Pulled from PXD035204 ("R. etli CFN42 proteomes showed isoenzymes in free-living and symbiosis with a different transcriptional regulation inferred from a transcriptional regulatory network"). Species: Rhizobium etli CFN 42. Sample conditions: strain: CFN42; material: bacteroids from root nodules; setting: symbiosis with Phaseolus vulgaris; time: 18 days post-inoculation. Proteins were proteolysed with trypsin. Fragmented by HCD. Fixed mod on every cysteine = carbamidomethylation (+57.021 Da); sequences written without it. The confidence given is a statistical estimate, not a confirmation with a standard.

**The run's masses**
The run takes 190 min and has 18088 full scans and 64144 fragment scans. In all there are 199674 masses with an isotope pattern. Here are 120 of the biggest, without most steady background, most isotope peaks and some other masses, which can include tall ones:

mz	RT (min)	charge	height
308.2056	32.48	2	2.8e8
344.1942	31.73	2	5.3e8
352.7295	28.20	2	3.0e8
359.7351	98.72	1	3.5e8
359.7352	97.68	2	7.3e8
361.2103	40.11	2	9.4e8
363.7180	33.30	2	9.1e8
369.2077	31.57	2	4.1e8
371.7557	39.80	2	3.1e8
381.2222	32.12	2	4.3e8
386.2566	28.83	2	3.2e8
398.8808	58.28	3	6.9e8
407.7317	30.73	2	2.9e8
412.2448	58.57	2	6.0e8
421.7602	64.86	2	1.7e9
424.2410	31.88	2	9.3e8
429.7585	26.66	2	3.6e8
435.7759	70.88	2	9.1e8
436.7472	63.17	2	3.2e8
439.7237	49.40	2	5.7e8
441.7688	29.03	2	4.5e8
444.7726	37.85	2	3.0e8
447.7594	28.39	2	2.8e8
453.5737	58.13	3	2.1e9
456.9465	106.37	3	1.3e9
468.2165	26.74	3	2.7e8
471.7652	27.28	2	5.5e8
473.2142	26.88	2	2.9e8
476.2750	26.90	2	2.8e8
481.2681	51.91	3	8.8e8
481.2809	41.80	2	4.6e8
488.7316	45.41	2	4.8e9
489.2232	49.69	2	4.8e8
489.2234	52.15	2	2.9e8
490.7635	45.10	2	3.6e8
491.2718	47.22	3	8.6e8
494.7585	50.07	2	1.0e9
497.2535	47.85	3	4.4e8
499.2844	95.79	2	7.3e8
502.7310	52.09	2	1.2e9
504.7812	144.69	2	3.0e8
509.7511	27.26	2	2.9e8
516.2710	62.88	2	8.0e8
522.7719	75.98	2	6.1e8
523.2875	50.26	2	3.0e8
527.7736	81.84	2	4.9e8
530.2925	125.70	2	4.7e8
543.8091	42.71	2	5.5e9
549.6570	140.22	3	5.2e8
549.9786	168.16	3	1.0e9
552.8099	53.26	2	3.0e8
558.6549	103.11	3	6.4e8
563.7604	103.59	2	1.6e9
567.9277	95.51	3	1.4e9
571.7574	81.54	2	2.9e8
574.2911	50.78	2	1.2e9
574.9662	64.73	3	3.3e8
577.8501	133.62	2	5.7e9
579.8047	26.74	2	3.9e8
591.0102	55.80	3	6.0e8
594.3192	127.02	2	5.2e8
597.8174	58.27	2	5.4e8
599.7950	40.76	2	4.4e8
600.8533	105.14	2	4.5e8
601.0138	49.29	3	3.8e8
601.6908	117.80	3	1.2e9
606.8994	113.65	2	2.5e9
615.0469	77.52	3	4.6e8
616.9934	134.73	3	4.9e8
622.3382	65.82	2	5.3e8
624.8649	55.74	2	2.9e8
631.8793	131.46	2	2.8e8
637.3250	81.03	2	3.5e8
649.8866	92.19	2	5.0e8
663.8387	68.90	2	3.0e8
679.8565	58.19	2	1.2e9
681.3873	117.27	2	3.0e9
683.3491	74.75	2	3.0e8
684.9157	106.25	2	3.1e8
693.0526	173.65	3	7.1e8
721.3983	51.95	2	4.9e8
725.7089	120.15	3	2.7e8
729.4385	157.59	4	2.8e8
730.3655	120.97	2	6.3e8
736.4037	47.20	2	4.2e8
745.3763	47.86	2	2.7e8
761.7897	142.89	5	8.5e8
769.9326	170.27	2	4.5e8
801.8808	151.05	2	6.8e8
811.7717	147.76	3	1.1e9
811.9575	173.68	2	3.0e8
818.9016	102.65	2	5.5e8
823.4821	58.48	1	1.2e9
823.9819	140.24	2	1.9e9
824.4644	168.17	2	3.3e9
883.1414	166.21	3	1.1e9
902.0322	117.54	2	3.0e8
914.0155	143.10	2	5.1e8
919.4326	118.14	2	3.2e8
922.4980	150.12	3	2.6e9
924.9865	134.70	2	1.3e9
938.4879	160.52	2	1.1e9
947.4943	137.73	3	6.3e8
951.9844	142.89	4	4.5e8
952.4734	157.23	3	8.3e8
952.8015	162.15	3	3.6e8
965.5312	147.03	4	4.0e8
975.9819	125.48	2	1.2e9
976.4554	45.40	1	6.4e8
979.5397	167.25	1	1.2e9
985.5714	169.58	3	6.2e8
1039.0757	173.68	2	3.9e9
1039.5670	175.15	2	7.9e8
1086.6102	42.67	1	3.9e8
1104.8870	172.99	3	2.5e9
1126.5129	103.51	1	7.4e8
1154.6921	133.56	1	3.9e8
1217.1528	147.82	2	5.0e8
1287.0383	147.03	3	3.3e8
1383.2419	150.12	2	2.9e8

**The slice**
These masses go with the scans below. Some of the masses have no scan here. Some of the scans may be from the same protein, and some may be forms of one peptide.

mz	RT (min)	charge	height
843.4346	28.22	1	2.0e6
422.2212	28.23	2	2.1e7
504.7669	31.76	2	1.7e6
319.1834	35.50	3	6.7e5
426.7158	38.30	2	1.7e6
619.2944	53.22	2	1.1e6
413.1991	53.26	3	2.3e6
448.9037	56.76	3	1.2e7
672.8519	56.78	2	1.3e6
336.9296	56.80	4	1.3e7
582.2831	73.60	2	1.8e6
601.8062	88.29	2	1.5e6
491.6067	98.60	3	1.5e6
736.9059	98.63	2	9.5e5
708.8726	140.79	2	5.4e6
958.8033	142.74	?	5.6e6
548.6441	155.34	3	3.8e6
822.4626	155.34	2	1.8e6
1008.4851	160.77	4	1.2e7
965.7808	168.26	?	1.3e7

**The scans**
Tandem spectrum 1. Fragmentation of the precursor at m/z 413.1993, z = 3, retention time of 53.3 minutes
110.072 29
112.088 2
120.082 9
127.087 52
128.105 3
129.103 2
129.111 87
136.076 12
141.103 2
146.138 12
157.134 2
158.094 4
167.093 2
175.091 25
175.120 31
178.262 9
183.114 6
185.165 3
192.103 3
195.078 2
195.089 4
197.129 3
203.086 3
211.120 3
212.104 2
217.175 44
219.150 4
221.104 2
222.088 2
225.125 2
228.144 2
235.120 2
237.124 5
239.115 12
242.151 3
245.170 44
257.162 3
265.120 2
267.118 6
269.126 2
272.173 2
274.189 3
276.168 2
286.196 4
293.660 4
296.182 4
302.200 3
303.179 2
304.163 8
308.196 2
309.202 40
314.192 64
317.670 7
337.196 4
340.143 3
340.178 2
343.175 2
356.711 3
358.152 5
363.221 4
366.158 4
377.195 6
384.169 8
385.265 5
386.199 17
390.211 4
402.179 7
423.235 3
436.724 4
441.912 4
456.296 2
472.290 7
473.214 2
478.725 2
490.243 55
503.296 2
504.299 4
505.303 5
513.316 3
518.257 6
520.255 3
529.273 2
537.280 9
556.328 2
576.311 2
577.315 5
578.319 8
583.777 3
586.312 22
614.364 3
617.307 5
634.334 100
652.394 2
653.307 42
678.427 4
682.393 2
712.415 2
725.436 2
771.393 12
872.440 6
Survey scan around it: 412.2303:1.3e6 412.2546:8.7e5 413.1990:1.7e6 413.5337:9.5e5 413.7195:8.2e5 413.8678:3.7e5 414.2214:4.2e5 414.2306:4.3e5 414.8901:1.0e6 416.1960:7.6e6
Labelled peaks: 175.120 -> y1, 276.168 -> y2, 423.235 -> y3, 537.280 -> y4, 634.334 -> y5, 317.670 -> y5++, 771.393 -> y6, 386.199 -> y6++, 872.440 -> y7, 436.724 -> y7++, 518.257 -> y8++, 583.777 -> y9++, 203.086 -> b2, 158.094 -> y1-NH3, 520.255 -> y4-NH3, 617.307 -> y5-NH3, 377.195 -> y6-H2O++, 175.091 -> a2, 384.169 -> int YTH-H2O, 402.179 -> int YTH, 110.072 -> immonium H, 112.088 -> immonium R-NH3, 120.082 -> immonium F, 136.076 -> immonium Y
Proposed peptide: AMYTHPNFTR
Confidence: 99%
Source protein: Probable acetyltransferase protein (RHE_CH03188, Q2K5D3)

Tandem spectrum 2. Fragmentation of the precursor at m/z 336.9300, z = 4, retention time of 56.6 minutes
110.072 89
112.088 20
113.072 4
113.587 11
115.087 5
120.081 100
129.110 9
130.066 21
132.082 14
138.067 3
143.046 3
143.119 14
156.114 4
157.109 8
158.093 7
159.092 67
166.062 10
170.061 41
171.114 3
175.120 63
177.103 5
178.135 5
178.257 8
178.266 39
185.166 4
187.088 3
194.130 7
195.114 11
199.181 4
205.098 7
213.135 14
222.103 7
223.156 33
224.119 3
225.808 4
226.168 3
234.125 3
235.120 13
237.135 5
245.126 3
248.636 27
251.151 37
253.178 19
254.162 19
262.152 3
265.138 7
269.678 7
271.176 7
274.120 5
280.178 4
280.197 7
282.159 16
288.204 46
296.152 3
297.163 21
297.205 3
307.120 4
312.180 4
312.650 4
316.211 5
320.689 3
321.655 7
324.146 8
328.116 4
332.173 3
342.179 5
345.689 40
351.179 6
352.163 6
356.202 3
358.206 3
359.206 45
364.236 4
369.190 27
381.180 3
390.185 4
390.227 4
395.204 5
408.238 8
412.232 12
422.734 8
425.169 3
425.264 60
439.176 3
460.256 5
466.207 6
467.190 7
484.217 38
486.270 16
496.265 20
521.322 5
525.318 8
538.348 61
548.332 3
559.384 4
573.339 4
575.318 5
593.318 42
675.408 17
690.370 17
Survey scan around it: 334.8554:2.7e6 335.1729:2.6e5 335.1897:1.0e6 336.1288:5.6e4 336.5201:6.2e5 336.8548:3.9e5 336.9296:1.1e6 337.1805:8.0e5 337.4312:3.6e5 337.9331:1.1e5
Labelled peaks: 175.120 -> y1, 288.204 -> y2, 425.264 -> y3, 213.135 -> y3++, 538.348 -> y4, 269.678 -> y4++, 675.408 -> y5, 225.808 -> y5+++, 254.162 -> b2, 369.190 -> b3, 484.217 -> b4, 157.109 -> y1-H2O, 158.093 -> y1-NH3, 271.176 -> y2-NH3, 408.238 -> y3-NH3, 521.322 -> y4-NH3, 422.734 -> y6-NH3++, 237.135 -> b2-NH3, 351.179 -> b3-H2O, 352.163 -> b3-NH3, 466.207 -> b4-H2O, 467.190 -> b4-NH3, 226.168 -> a2, 328.116 -> int PDD, 364.236 -> int LHL, 439.176 -> int DWH, 110.072 -> immonium H, 112.088 -> immonium R-NH3, 159.092 -> immonium W
Proposed peptide: RPDDWHLHLR
Confidence: 99%
Source protein: Dihydroorotase (pyrC, Q2KCZ6)
Probable co-eluting peptide: FGLPPHPSR (3+), giving 205.098 -> b2, 262.152 -> y2, 359.206 -> y3, 496.265 -> y4, 593.318 -> y5, 690.370 -> y6

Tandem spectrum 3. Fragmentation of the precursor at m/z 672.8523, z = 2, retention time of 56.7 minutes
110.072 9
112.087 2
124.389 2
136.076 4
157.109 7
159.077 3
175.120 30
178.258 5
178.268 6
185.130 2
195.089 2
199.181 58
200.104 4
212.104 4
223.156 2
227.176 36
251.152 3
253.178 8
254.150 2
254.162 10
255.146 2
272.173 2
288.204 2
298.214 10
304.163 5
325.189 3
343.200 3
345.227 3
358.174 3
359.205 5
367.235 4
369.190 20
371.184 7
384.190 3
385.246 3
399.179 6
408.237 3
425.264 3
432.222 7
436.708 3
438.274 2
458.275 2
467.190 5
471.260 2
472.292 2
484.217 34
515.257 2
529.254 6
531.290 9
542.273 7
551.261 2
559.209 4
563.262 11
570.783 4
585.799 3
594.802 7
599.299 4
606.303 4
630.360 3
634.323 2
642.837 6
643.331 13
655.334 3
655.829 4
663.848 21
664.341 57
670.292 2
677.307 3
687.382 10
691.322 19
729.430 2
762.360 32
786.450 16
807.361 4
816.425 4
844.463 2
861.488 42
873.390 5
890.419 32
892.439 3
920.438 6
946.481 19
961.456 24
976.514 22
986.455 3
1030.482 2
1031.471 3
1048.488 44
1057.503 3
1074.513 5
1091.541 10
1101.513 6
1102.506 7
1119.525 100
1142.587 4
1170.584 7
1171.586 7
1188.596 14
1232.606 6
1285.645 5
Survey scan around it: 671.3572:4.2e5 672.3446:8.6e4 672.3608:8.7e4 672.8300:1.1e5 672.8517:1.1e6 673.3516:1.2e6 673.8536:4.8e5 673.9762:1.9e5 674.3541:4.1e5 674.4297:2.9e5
Same neutral mass as scan 2, in a different charge state and at about the same time. Recurring here: that scan's b2, b3, b4, y1, y2 and y3.
Labelled peaks: 175.120 -> y1, 288.204 -> y2, 425.264 -> y3, 861.488 -> y6, 976.514 -> y7, 1091.541 -> y8, 1188.596 -> y9, 594.802 -> y9++, 254.162 -> b2, 369.190 -> b3, 484.217 -> b4, 670.292 -> b5, 807.361 -> b6, 920.438 -> b7, 1057.503 -> b8, 529.254 -> b8++, 1170.584 -> b9, 585.799 -> b9++, 157.109 -> y1-H2O, 408.237 -> y3-NH3, 844.463 -> y6-NH3, 1074.513 -> y8-NH3, 467.190 -> b4-NH3, 1142.587 -> a9, 663.848 -> precursor-H2O++, 664.341 -> precursor-NH3++, 110.072 -> immonium H, 112.087 -> immonium R-NH3
Proposed peptide: RPDDWHLHLR
Confidence: 99%
Source protein: Dihydroorotase (pyrC, Q2KCZ6)
Probable co-eluting peptide: IIASAQAQMQER (2+), giving 227.176 -> b2, 298.214 -> b3, 304.163 -> y2, 385.246 -> b4, 432.222 -> y3, 563.262 -> y4, 691.322 -> y5, 762.360 -> y6, 890.419 -> y7, 961.456 -> y8, 1048.488 -> y9, 1119.525 -> y10, 1171.586 -> b11, 1232.606 -> y11

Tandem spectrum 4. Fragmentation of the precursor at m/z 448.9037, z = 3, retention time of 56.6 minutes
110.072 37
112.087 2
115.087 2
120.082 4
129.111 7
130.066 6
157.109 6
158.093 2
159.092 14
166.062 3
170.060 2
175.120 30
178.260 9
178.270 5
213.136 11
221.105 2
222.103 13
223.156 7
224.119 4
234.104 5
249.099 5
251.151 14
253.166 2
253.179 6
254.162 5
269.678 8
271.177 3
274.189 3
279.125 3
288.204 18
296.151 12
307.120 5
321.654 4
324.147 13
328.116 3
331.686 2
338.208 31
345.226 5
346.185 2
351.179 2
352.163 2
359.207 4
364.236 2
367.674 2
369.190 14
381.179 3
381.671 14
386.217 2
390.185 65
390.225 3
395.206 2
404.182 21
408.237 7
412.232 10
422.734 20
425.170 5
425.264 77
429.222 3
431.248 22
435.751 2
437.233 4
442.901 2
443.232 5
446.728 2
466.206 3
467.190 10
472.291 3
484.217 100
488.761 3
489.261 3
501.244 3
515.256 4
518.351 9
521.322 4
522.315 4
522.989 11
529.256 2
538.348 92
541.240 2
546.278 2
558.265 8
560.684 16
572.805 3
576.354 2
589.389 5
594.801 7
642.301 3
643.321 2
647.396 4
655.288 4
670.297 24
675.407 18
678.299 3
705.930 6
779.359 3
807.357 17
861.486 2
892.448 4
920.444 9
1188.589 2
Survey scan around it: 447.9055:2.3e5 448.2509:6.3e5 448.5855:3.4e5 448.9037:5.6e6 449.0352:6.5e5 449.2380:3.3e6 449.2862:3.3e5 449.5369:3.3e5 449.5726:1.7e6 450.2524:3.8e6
Same neutral mass as scan 3, in a different charge state and at about the same time. The peaks in common include scan 3's b7, b8++, y1, y2, y3, y6, y9 and y9++.
Labelled peaks: 175.120 -> y1, 288.204 -> y2, 425.264 -> y3, 213.136 -> y3++, 538.348 -> y4, 269.678 -> y4++, 675.407 -> y5, 338.208 -> y5++, 861.486 -> y6, 431.248 -> y6++, 488.761 -> y7++, 546.278 -> y8++, 1188.589 -> y9, 594.801 -> y9++, 254.162 -> b2, 369.190 -> b3, 484.217 -> b4, 670.297 -> b5, 807.357 -> b6, 404.182 -> b6++, 920.444 -> b7, 529.256 -> b8++, 157.109 -> y1-H2O, 158.093 -> y1-NH3, 271.177 -> y2-NH3, 408.237 -> y3-NH3, 521.322 -> y4-NH3, 422.734 -> y6-NH3++, 351.179 -> b3-H2O, 352.163 -> b3-NH3, 466.206 -> b4-H2O, 467.190 -> b4-NH3, 642.301 -> a5, 779.359 -> a6, 892.448 -> a7, 442.901 -> precursor-H2O+++, 443.232 -> precursor-NH3+++, 223.156 -> int HL-CO, 251.151 -> int HL, 296.151 -> int WH-CO, 324.147 -> int WH, 328.116 -> int PDD, 364.236 -> int LHL, 437.233 -> int WHL, 110.072 -> immonium H, 112.087 -> immonium R-NH3, 159.092 -> immonium W, 489.261 -> y7++ 13C
Proposed peptide: RPDDWHLHLR
Confidence: 99%
Source protein: Dihydroorotase (pyrC, Q2KCZ6)

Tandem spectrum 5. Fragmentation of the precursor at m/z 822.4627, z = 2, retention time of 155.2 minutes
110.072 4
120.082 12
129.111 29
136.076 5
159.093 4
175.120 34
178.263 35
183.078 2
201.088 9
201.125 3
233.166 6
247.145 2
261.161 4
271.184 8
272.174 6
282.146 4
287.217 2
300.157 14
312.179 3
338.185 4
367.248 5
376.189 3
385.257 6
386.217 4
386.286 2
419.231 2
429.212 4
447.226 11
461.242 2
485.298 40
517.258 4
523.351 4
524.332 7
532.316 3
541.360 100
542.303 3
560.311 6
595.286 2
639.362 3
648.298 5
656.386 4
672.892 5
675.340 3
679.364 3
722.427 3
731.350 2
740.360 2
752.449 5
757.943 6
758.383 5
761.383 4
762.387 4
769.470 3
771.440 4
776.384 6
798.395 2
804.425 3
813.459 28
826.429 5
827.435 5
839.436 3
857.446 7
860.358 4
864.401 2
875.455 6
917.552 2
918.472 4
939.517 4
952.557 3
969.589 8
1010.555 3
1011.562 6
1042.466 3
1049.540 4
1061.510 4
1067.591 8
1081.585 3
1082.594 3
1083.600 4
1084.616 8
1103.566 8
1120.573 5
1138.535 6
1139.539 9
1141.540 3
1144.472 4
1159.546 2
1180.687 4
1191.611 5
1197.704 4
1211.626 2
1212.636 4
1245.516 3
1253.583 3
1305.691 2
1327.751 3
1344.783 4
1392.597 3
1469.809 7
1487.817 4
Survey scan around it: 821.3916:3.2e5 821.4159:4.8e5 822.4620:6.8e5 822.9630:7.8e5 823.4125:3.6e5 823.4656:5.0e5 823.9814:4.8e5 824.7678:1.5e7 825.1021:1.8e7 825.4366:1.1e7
Labelled peaks: 175.120 -> y1, 541.360 -> y4, 656.386 -> y5, 769.470 -> y6, 969.589 -> y8, 485.298 -> y8++, 1084.616 -> y9, 1197.704 -> y10, 1344.783 -> y11, 672.892 -> y11++, 722.427 -> y12++, 757.943 -> y13++, 201.088 -> b2, 300.157 -> b3, 447.226 -> b4, 560.311 -> b5, 675.340 -> b6, 776.384 -> b7, 875.455 -> b8, 1103.566 -> b10, 1469.809 -> b13, 523.351 -> y4-H2O, 524.332 -> y4-NH3, 639.362 -> y5-NH3, 752.449 -> y6-NH3, 952.557 -> y8-NH3, 1067.591 -> y9-NH3, 1327.751 -> y11-NH3, 183.078 -> b2-H2O, 282.146 -> b3-H2O, 429.212 -> b4-H2O, 542.303 -> b5-H2O, 758.383 -> b7-H2O, 857.446 -> b8-H2O, 419.231 -> a4, 532.316 -> a5, 813.459 -> precursor-H2O++, 201.125 -> int TV, 233.166 -> int FI-CO, 247.145 -> int VF, 261.161 -> int FI, 367.248 -> int PLR, 376.189 -> int FID, 120.082 -> immonium F
Proposed peptide: EAVFIDTVLDPLRR
Confidence: 99%
Source protein: Dihydroorotase (pyrC, Q2KCZ6)

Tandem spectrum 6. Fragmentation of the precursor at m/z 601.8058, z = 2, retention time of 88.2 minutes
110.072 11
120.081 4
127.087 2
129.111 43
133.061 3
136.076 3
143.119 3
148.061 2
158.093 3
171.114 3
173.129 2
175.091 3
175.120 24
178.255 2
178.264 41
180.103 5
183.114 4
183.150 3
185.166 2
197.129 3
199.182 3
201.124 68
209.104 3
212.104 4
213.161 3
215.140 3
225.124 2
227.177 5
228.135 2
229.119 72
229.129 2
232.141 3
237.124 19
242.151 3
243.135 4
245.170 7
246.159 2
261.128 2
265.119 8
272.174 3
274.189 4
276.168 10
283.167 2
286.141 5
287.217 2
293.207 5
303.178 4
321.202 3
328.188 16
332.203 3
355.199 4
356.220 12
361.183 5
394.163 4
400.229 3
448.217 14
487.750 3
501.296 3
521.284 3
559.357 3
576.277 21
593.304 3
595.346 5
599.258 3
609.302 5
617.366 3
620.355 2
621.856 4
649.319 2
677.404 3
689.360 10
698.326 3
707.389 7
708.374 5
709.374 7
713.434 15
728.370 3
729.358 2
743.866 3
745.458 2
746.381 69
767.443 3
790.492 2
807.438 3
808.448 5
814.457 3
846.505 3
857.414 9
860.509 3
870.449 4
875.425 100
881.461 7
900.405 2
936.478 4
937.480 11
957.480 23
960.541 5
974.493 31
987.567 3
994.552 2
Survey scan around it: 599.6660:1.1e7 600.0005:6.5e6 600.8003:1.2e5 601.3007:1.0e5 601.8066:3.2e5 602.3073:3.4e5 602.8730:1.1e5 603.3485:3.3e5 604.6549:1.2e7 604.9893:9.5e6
Labelled peaks: 175.120 -> y1, 361.183 -> y3, 448.217 -> y4, 576.277 -> y5, 689.360 -> y6, 746.381 -> y7, 875.425 -> y8, 974.493 -> y9, 487.750 -> y9++, 229.119 -> b2, 328.188 -> b3, 158.093 -> y1-NH3, 728.370 -> y7-H2O, 729.358 -> y7-NH3, 857.414 -> y8-H2O, 201.124 -> a2, 143.119 -> int GL-CO, 171.114 -> int GL, 185.166 -> int LV-CO, 213.161 -> int LV, 242.151 -> int LQ, 286.141 -> int VEG
Proposed peptide: DLVEGLQSGER
Confidence: 99%
Source protein: UvrABC system protein B (uvrB, Q2K749)

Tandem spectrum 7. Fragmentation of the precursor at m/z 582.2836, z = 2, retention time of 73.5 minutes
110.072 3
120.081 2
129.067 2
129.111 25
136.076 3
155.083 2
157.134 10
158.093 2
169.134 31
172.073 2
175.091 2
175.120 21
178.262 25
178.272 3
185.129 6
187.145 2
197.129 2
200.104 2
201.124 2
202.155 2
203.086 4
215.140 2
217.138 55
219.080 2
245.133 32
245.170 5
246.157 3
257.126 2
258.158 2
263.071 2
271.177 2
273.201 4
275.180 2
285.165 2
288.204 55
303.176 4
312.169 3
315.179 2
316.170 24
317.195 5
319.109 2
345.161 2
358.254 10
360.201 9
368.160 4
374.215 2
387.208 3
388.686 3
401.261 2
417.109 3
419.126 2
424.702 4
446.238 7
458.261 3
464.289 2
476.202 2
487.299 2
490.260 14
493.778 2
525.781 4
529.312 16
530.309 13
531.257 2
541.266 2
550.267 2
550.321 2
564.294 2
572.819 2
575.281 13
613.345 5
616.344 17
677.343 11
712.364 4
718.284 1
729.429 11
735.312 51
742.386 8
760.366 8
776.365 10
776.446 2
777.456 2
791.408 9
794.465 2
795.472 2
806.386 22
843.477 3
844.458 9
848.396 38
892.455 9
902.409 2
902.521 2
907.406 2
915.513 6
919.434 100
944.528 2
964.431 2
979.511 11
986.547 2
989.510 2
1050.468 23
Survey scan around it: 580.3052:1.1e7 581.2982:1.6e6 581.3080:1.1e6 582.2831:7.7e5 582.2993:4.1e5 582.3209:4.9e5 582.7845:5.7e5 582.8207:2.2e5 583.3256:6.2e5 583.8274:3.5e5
Labelled peaks: 175.120 -> y1, 246.157 -> y2, 317.195 -> y3, 446.238 -> y4, 575.281 -> y5, 735.312 -> y6, 368.160 -> y6++, 848.396 -> y7, 424.702 -> y7++, 919.434 -> y8, 1050.468 -> y9, 245.133 -> b2, 316.170 -> b3, 158.093 -> y1-NH3, 718.284 -> y6-NH3, 902.409 -> y8-NH3, 217.138 -> a2, 157.134 -> int AL-CO, 175.091 -> int MA-CO, 185.129 -> int AL, 203.086 -> int MA, 345.161 -> int ALC, 419.126 -> int CEE, 476.202 -> int MALC
Proposed peptide: IMALCEEAAR
Confidence: 99%
Source protein: Probable acetyltransferase protein (RHE_CH03188, Q2K5D3)

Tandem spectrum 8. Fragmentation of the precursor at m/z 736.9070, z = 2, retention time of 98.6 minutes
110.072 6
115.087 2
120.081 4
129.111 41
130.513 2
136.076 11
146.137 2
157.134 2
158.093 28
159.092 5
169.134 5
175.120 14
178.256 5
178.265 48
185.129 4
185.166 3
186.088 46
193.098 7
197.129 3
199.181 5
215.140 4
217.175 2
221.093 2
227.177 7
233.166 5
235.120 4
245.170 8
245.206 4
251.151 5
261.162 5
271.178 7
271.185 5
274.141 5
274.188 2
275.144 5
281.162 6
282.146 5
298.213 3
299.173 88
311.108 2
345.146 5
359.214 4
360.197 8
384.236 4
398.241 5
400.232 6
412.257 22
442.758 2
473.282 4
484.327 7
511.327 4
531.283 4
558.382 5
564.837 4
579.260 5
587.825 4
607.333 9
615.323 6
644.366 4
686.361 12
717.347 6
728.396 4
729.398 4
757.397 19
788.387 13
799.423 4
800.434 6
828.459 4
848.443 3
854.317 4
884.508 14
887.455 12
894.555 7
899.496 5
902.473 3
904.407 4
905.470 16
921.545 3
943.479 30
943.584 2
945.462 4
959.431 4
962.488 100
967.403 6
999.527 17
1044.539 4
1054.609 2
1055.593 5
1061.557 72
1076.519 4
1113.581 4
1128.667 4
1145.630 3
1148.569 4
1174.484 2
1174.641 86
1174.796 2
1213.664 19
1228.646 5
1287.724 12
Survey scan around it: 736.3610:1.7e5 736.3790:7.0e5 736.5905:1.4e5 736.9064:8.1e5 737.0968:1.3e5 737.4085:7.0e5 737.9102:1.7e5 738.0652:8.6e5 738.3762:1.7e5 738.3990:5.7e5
Labelled peaks: 345.146 -> y2, 579.260 -> y4, 848.443 -> y6, 905.470 -> y7, 962.488 -> y8, 1061.557 -> y9, 531.283 -> y9++, 1174.641 -> y10, 587.825 -> y10++, 1287.724 -> y11, 644.366 -> y11++, 186.088 -> b2, 299.173 -> b3, 412.257 -> b4, 511.327 -> b5, 894.555 -> b9, 1128.667 -> b11, 564.837 -> b11++, 945.462 -> y8-NH3, 1044.539 -> y9-NH3, 281.162 -> b3-H2O, 282.146 -> b3-NH3, 158.093 -> a2, 271.178 -> a3, 728.396 -> precursor-NH3++, 157.134 -> int AI-CO, 185.129 -> int AI, 199.181 -> int IL-CO, 227.177 -> int IL, 235.120 -> int PH, 298.213 -> int AIL, 384.236 -> int GGIR, 110.072 -> immonium H, 136.076 -> immonium Y
Proposed peptide: NAILVGGIRPHYY
Confidence: 99%
Source protein: Dihydroorotase (pyrC, Q2KCZ6)

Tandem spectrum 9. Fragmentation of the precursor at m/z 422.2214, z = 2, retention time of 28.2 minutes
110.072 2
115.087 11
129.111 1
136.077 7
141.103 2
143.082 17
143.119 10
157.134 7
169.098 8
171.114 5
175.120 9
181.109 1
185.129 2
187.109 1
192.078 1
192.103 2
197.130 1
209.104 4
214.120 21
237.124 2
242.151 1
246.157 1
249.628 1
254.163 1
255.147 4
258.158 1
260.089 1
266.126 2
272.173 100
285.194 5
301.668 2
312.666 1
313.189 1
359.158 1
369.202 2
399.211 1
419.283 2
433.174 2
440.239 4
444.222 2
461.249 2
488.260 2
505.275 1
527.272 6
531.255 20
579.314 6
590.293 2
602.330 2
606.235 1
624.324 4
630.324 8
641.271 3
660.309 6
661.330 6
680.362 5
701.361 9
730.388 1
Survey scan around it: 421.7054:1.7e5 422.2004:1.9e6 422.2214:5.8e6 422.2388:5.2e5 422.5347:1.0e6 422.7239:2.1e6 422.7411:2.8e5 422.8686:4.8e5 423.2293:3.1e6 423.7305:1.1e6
Labelled peaks: 175.120 -> y1, 272.173 -> y2, 444.222 -> y4, 531.255 -> y5, 630.324 -> y6, 701.361 -> y7, 143.082 -> b2, 214.120 -> b3, 313.189 -> b4, 254.163 -> y2-H2O, 255.147 -> y2-NH3, 115.087 -> a2, 285.194 -> a4, 143.119 -> int AV-CO, 169.098 -> int VS-H2O, 171.114 -> int AV, 187.109 -> int VS, 242.151 -> int AAV, 260.089 -> int SGD, 359.158 -> int VSGD
Proposed peptide: AAAVSGDPR
Confidence: 99%
Source protein: Dihydroorotase (pyrC, Q2KCZ6)

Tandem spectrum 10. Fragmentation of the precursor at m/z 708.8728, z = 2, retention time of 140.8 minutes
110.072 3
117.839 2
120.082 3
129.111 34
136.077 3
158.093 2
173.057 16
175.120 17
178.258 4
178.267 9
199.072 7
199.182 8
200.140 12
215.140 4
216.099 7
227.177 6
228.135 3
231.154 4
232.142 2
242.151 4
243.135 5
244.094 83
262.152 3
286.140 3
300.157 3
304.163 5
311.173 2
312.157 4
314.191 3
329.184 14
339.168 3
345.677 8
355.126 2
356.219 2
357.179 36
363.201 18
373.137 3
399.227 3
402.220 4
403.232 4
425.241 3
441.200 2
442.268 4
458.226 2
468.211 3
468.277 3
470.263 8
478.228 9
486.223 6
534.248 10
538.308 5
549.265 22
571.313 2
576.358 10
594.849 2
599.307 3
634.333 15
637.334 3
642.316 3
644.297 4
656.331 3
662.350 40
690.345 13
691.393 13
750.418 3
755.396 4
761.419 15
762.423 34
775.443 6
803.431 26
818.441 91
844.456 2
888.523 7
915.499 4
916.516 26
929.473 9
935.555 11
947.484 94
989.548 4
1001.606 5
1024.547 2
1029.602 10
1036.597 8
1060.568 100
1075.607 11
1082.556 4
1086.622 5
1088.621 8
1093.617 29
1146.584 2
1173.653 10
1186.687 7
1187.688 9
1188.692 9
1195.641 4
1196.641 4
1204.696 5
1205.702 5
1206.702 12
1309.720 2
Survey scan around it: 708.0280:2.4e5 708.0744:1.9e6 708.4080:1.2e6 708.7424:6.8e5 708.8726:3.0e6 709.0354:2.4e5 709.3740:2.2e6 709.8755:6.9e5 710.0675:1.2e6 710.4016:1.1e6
Labelled peaks: 175.120 -> y1, 262.152 -> y2, 363.201 -> y3, 478.228 -> y4, 549.265 -> y5, 662.350 -> y6, 761.419 -> y7, 818.441 -> y8, 947.484 -> y9, 1060.568 -> y10, 1173.653 -> y11, 173.057 -> b2, 244.094 -> b3, 357.179 -> b4, 470.263 -> b5, 599.307 -> b6, 656.331 -> b7, 755.396 -> b8, 158.093 -> y1-NH3, 929.473 -> y9-H2O, 339.168 -> b4-H2O, 216.099 -> a3, 329.184 -> a4, 442.268 -> a5, 571.313 -> a6, 199.182 -> int IL-CO, 215.140 -> int LE-CO, 227.177 -> int IL, 242.151 -> int GAI, 243.135 -> int LE, 286.140 -> int EGV, 300.157 -> int LEG, 356.219 -> int ILE, 399.227 -> int LEGV
Proposed peptide: DGAILEGVIADTSR
Confidence: 99%
Source protein: Dihydroorotase (pyrC, Q2KCZ6)

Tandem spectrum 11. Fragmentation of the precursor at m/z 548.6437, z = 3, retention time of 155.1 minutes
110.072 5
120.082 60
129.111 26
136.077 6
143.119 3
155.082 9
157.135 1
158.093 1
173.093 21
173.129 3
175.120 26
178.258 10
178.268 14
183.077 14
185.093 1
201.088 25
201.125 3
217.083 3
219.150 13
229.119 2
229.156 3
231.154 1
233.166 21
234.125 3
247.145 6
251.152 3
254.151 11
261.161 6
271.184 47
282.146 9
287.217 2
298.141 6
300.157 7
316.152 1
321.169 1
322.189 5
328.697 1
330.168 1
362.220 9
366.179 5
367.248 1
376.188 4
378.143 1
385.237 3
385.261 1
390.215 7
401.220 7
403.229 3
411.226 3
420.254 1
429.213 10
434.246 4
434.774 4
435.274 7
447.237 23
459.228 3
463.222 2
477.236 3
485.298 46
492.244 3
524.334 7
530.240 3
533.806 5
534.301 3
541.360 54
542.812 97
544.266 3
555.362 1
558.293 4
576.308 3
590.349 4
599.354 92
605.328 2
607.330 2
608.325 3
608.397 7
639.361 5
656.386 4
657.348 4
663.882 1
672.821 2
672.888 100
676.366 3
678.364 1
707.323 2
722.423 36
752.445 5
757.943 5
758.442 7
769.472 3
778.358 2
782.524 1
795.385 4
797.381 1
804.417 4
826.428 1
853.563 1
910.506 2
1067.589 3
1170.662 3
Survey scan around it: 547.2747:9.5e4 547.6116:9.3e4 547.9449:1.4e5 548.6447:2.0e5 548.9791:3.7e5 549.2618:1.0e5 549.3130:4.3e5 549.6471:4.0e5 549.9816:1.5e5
Same neutral mass as scan 5, at another charge and at about the same time. The peaks in common include scan 5's y1, y4, y5, y6, y8++, y11++, y12++ and y13++.
Labelled peaks: 175.120 -> y1, 541.360 -> y4, 271.184 -> y4++, 656.386 -> y5, 328.697 -> y5++, 769.472 -> y6, 385.237 -> y6++, 434.774 -> y7++, 485.298 -> y8++, 542.812 -> y9++, 599.354 -> y10++, 672.888 -> y11++, 722.423 -> y12++, 757.943 -> y13++, 201.088 -> b2, 300.157 -> b3, 158.093 -> y1-NH3, 524.334 -> y4-NH3, 639.361 -> y5-NH3, 752.445 -> y6-NH3, 1067.589 -> y9-NH3, 533.806 -> y9-H2O++, 534.301 -> y9-NH3++, 590.349 -> y10-H2O++, 663.882 -> y11-H2O++, 183.077 -> b2-H2O, 282.146 -> b3-H2O, 429.213 -> b4-H2O, 173.093 -> a2, 173.129 -> int TV-CO, 201.125 -> int TV, 217.083 -> int DT, 219.150 -> int VF-CO, 229.119 -> int ID, 233.166 -> int FI-CO, 247.145 -> int VF, 261.161 -> int FI, 298.141 -> int DTV-H2O, 316.152 -> int DTV, 330.168 -> int IDT, 367.248 -> int PLR, 376.188 -> int FID, 477.236 -> int FIDT, 120.082 -> immonium F, 758.442 -> y13++ 13C
Proposed peptide: EAVFIDTVLDPLRR
Confidence: 99%
Source protein: Dihydroorotase (pyrC, Q2KCZ6)

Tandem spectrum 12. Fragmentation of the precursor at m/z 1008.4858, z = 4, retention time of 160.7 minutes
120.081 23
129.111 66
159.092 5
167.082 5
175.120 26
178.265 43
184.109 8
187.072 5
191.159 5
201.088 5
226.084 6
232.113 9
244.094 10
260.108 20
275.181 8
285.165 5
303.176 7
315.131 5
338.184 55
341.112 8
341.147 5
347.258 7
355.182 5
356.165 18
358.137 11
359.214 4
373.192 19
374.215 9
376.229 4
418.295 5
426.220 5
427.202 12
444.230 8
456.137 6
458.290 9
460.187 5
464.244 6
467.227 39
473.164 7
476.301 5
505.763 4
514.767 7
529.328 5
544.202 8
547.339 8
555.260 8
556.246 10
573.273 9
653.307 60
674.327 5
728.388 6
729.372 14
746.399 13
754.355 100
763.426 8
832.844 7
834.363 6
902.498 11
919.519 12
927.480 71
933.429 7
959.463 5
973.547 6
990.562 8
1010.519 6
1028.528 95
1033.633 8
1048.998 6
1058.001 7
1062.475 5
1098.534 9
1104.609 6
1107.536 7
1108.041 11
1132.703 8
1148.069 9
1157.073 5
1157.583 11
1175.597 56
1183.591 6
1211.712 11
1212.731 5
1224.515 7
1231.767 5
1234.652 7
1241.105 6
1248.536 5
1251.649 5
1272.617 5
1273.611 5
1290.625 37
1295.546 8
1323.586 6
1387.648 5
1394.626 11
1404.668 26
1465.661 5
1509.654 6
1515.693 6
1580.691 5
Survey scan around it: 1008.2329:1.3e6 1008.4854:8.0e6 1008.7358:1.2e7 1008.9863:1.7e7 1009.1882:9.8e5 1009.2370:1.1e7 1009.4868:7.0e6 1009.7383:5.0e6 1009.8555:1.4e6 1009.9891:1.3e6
Labelled peaks: no ion series assigned
Proposed peptide: unassigned

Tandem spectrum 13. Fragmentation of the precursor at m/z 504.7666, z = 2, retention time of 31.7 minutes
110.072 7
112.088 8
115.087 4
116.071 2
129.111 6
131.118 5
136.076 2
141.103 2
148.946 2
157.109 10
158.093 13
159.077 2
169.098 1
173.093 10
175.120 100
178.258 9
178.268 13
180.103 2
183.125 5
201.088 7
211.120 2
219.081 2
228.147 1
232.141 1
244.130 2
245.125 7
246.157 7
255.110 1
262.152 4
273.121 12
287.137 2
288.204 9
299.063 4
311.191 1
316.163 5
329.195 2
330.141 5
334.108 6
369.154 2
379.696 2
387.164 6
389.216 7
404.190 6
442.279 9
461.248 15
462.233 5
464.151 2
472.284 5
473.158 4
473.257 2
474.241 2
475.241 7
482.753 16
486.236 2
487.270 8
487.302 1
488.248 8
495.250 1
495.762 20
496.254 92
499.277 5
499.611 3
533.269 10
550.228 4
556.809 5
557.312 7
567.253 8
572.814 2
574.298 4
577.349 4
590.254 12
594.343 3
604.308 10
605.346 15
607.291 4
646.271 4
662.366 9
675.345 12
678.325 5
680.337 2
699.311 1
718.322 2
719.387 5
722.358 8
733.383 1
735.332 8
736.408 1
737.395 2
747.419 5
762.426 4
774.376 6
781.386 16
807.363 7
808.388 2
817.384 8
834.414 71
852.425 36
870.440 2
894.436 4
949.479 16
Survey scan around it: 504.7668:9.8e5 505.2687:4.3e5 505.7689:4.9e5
Labelled peaks: 175.120 -> y1, 404.190 -> y4, 567.253 -> y5, 680.337 -> y6, 781.386 -> y7, 852.425 -> y8, 228.147 -> b2, 329.195 -> b3, 442.279 -> b4, 605.346 -> b5, 662.366 -> b6, 719.387 -> b7, 834.414 -> b8, 157.109 -> y1-H2O, 158.093 -> y1-NH3, 273.121 -> y2-NH3, 330.141 -> y3-NH3, 387.164 -> y4-NH3, 550.228 -> y5-NH3, 211.120 -> b2-NH3, 817.384 -> b8-NH3, 577.349 -> a5, 495.762 -> precursor-H2O++, 496.254 -> precursor-NH3++, 173.093 -> int AT, 112.088 -> immonium R-NH3, 136.076 -> immonium Y
Proposed peptide: RATLYGGDR
Confidence: 99%
Source protein: Probable acetyltransferase protein (RHE_CH03188, Q2K5D3)

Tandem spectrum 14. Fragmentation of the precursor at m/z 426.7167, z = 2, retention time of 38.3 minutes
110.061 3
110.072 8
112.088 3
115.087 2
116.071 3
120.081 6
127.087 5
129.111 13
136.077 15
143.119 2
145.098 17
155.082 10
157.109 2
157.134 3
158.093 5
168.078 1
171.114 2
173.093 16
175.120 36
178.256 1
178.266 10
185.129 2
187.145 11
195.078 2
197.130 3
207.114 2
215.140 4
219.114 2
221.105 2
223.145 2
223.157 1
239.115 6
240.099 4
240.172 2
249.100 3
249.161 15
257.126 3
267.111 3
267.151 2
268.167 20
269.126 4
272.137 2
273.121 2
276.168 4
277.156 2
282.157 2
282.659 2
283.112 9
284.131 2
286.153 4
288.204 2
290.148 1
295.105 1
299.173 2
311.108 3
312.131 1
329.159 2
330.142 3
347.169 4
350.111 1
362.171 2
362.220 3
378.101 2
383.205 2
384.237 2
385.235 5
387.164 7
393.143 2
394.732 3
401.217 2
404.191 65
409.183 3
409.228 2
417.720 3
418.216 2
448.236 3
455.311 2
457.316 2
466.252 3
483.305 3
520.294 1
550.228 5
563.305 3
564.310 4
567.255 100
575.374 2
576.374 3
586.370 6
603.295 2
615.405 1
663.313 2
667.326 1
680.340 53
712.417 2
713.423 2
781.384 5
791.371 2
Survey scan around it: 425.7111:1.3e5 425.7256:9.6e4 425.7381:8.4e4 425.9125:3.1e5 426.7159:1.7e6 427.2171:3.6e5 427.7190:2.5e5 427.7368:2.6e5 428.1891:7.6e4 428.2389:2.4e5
Relative to scan 13, the neutral mass is about 156.10 Da lighter. Shared peaks include that scan's y1, y4, y5, y6 and y7. Shifted by that mass: that scan's b3 to 173.093 (b2 here).
Labelled peaks: 175.120 -> y1, 290.148 -> y2, 347.169 -> y3, 404.191 -> y4, 567.255 -> y5, 284.131 -> y5++, 680.340 -> y6, 781.384 -> y7, 173.093 -> b2, 157.109 -> y1-H2O, 158.093 -> y1-NH3, 272.137 -> y2-H2O, 273.121 -> y2-NH3, 329.159 -> y3-H2O, 330.142 -> y3-NH3, 387.164 -> y4-NH3, 550.228 -> y5-NH3, 663.313 -> y6-NH3, 155.082 -> b2-H2O, 268.167 -> b3-H2O, 145.098 -> a2, 187.145 -> int TL-CO, 197.130 -> int TL-H2O, 215.140 -> int TL, 249.161 -> int LY-CO, 277.156 -> int LY, 393.143 -> int YGGD, 112.088 -> immonium R-NH3, 136.077 -> immonium Y
Proposed peptide: ATLYGGDR
Confidence: 99%
Source protein: Probable acetyltransferase protein (RHE_CH03188, Q2K5D3)

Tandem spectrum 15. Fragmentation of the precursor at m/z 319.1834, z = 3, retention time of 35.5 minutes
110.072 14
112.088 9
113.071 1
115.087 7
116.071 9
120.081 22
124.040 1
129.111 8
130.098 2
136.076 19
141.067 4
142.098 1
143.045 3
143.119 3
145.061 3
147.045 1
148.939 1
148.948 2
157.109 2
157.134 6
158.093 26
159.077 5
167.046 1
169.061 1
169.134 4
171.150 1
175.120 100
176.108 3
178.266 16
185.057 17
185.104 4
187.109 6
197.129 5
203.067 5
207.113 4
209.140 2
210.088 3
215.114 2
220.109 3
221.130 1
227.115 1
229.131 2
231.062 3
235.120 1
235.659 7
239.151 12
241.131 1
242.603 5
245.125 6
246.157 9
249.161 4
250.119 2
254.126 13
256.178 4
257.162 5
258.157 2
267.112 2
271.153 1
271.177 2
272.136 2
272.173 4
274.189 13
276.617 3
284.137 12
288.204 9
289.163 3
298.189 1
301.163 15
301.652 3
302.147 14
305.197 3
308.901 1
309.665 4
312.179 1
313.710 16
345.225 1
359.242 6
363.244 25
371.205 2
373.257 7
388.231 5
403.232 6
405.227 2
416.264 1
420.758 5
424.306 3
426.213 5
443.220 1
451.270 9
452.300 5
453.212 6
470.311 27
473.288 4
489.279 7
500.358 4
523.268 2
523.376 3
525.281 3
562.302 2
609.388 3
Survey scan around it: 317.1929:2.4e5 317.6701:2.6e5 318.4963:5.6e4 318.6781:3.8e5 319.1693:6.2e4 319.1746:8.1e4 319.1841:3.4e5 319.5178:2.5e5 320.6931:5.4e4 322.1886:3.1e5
Labelled peaks: 175.120 -> y1, 274.189 -> y2, 373.257 -> y3, 470.311 -> y4, 235.659 -> y4++, 313.710 -> y5++, 363.244 -> y6++, 420.758 -> y7++, 231.062 -> b2, 157.109 -> y1-H2O, 158.093 -> y1-NH3, 256.178 -> y2-H2O, 257.162 -> y2-NH3, 452.300 -> y4-H2O, 609.388 -> y5-NH3, 305.197 -> y5-NH3++, 203.067 -> a2, 371.205 -> int DVR, 112.088 -> immonium R-NH3
Proposed peptide: DDVRPVVR
Confidence: 99%
Source protein: UvrABC system protein B (uvrB, Q2K749)

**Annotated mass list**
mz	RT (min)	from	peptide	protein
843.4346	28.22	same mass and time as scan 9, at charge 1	AAAVSGDPR	pyrC
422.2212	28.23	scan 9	AAAVSGDPR	pyrC
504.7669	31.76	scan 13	RATLYGGDR	Probable acetyltransferase protein (Q2K5D3)
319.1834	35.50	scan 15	DDVRPVVR	uvrB
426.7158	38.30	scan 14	ATLYGGDR	Probable acetyltransferase protein (Q2K5D3)
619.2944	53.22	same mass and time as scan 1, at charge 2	AMYTHPNFTR	Probable acetyltransferase protein (Q2K5D3)
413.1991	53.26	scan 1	AMYTHPNFTR	Probable acetyltransferase protein (Q2K5D3)
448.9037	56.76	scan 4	RPDDWHLHLR	pyrC
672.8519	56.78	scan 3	RPDDWHLHLR	pyrC
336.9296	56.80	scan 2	RPDDWHLHLR	pyrC
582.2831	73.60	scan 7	IMALCEEAAR	Probable acetyltransferase protein (Q2K5D3)
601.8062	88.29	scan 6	DLVEGLQSGER	uvrB
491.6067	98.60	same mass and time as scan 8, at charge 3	NAILVGGIRPHYY	pyrC
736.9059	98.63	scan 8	NAILVGGIRPHYY	pyrC
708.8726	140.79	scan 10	DGAILEGVIADTSR	pyrC
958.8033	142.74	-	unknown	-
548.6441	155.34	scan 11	EAVFIDTVLDPLRR	pyrC
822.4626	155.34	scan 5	EAVFIDTVLDPLRR	pyrC
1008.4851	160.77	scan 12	unknown	-
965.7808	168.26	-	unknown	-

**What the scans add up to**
- Scans 1, 7, 13 and 14: 4 peptides of Probable acetyltransferase protein (RHE_CH03188, Q2K5D3). These scans cover residues 77-85, 105-114 and 121-130 of its 180 residues.
- Scans 2, 3, 4, 5, 8, 9, 10 and 11: 5 peptides of Dihydroorotase (pyrC, Q2KCZ6). These scans cover residues 8-31, 150-163, 205-217 and 233-241 of its 348 residues.
- Scans 6 and 15: 2 peptides of UvrABC system protein B (uvrB, Q2K749). These scans cover residues 152-162 and 925-932 of its 961 residues.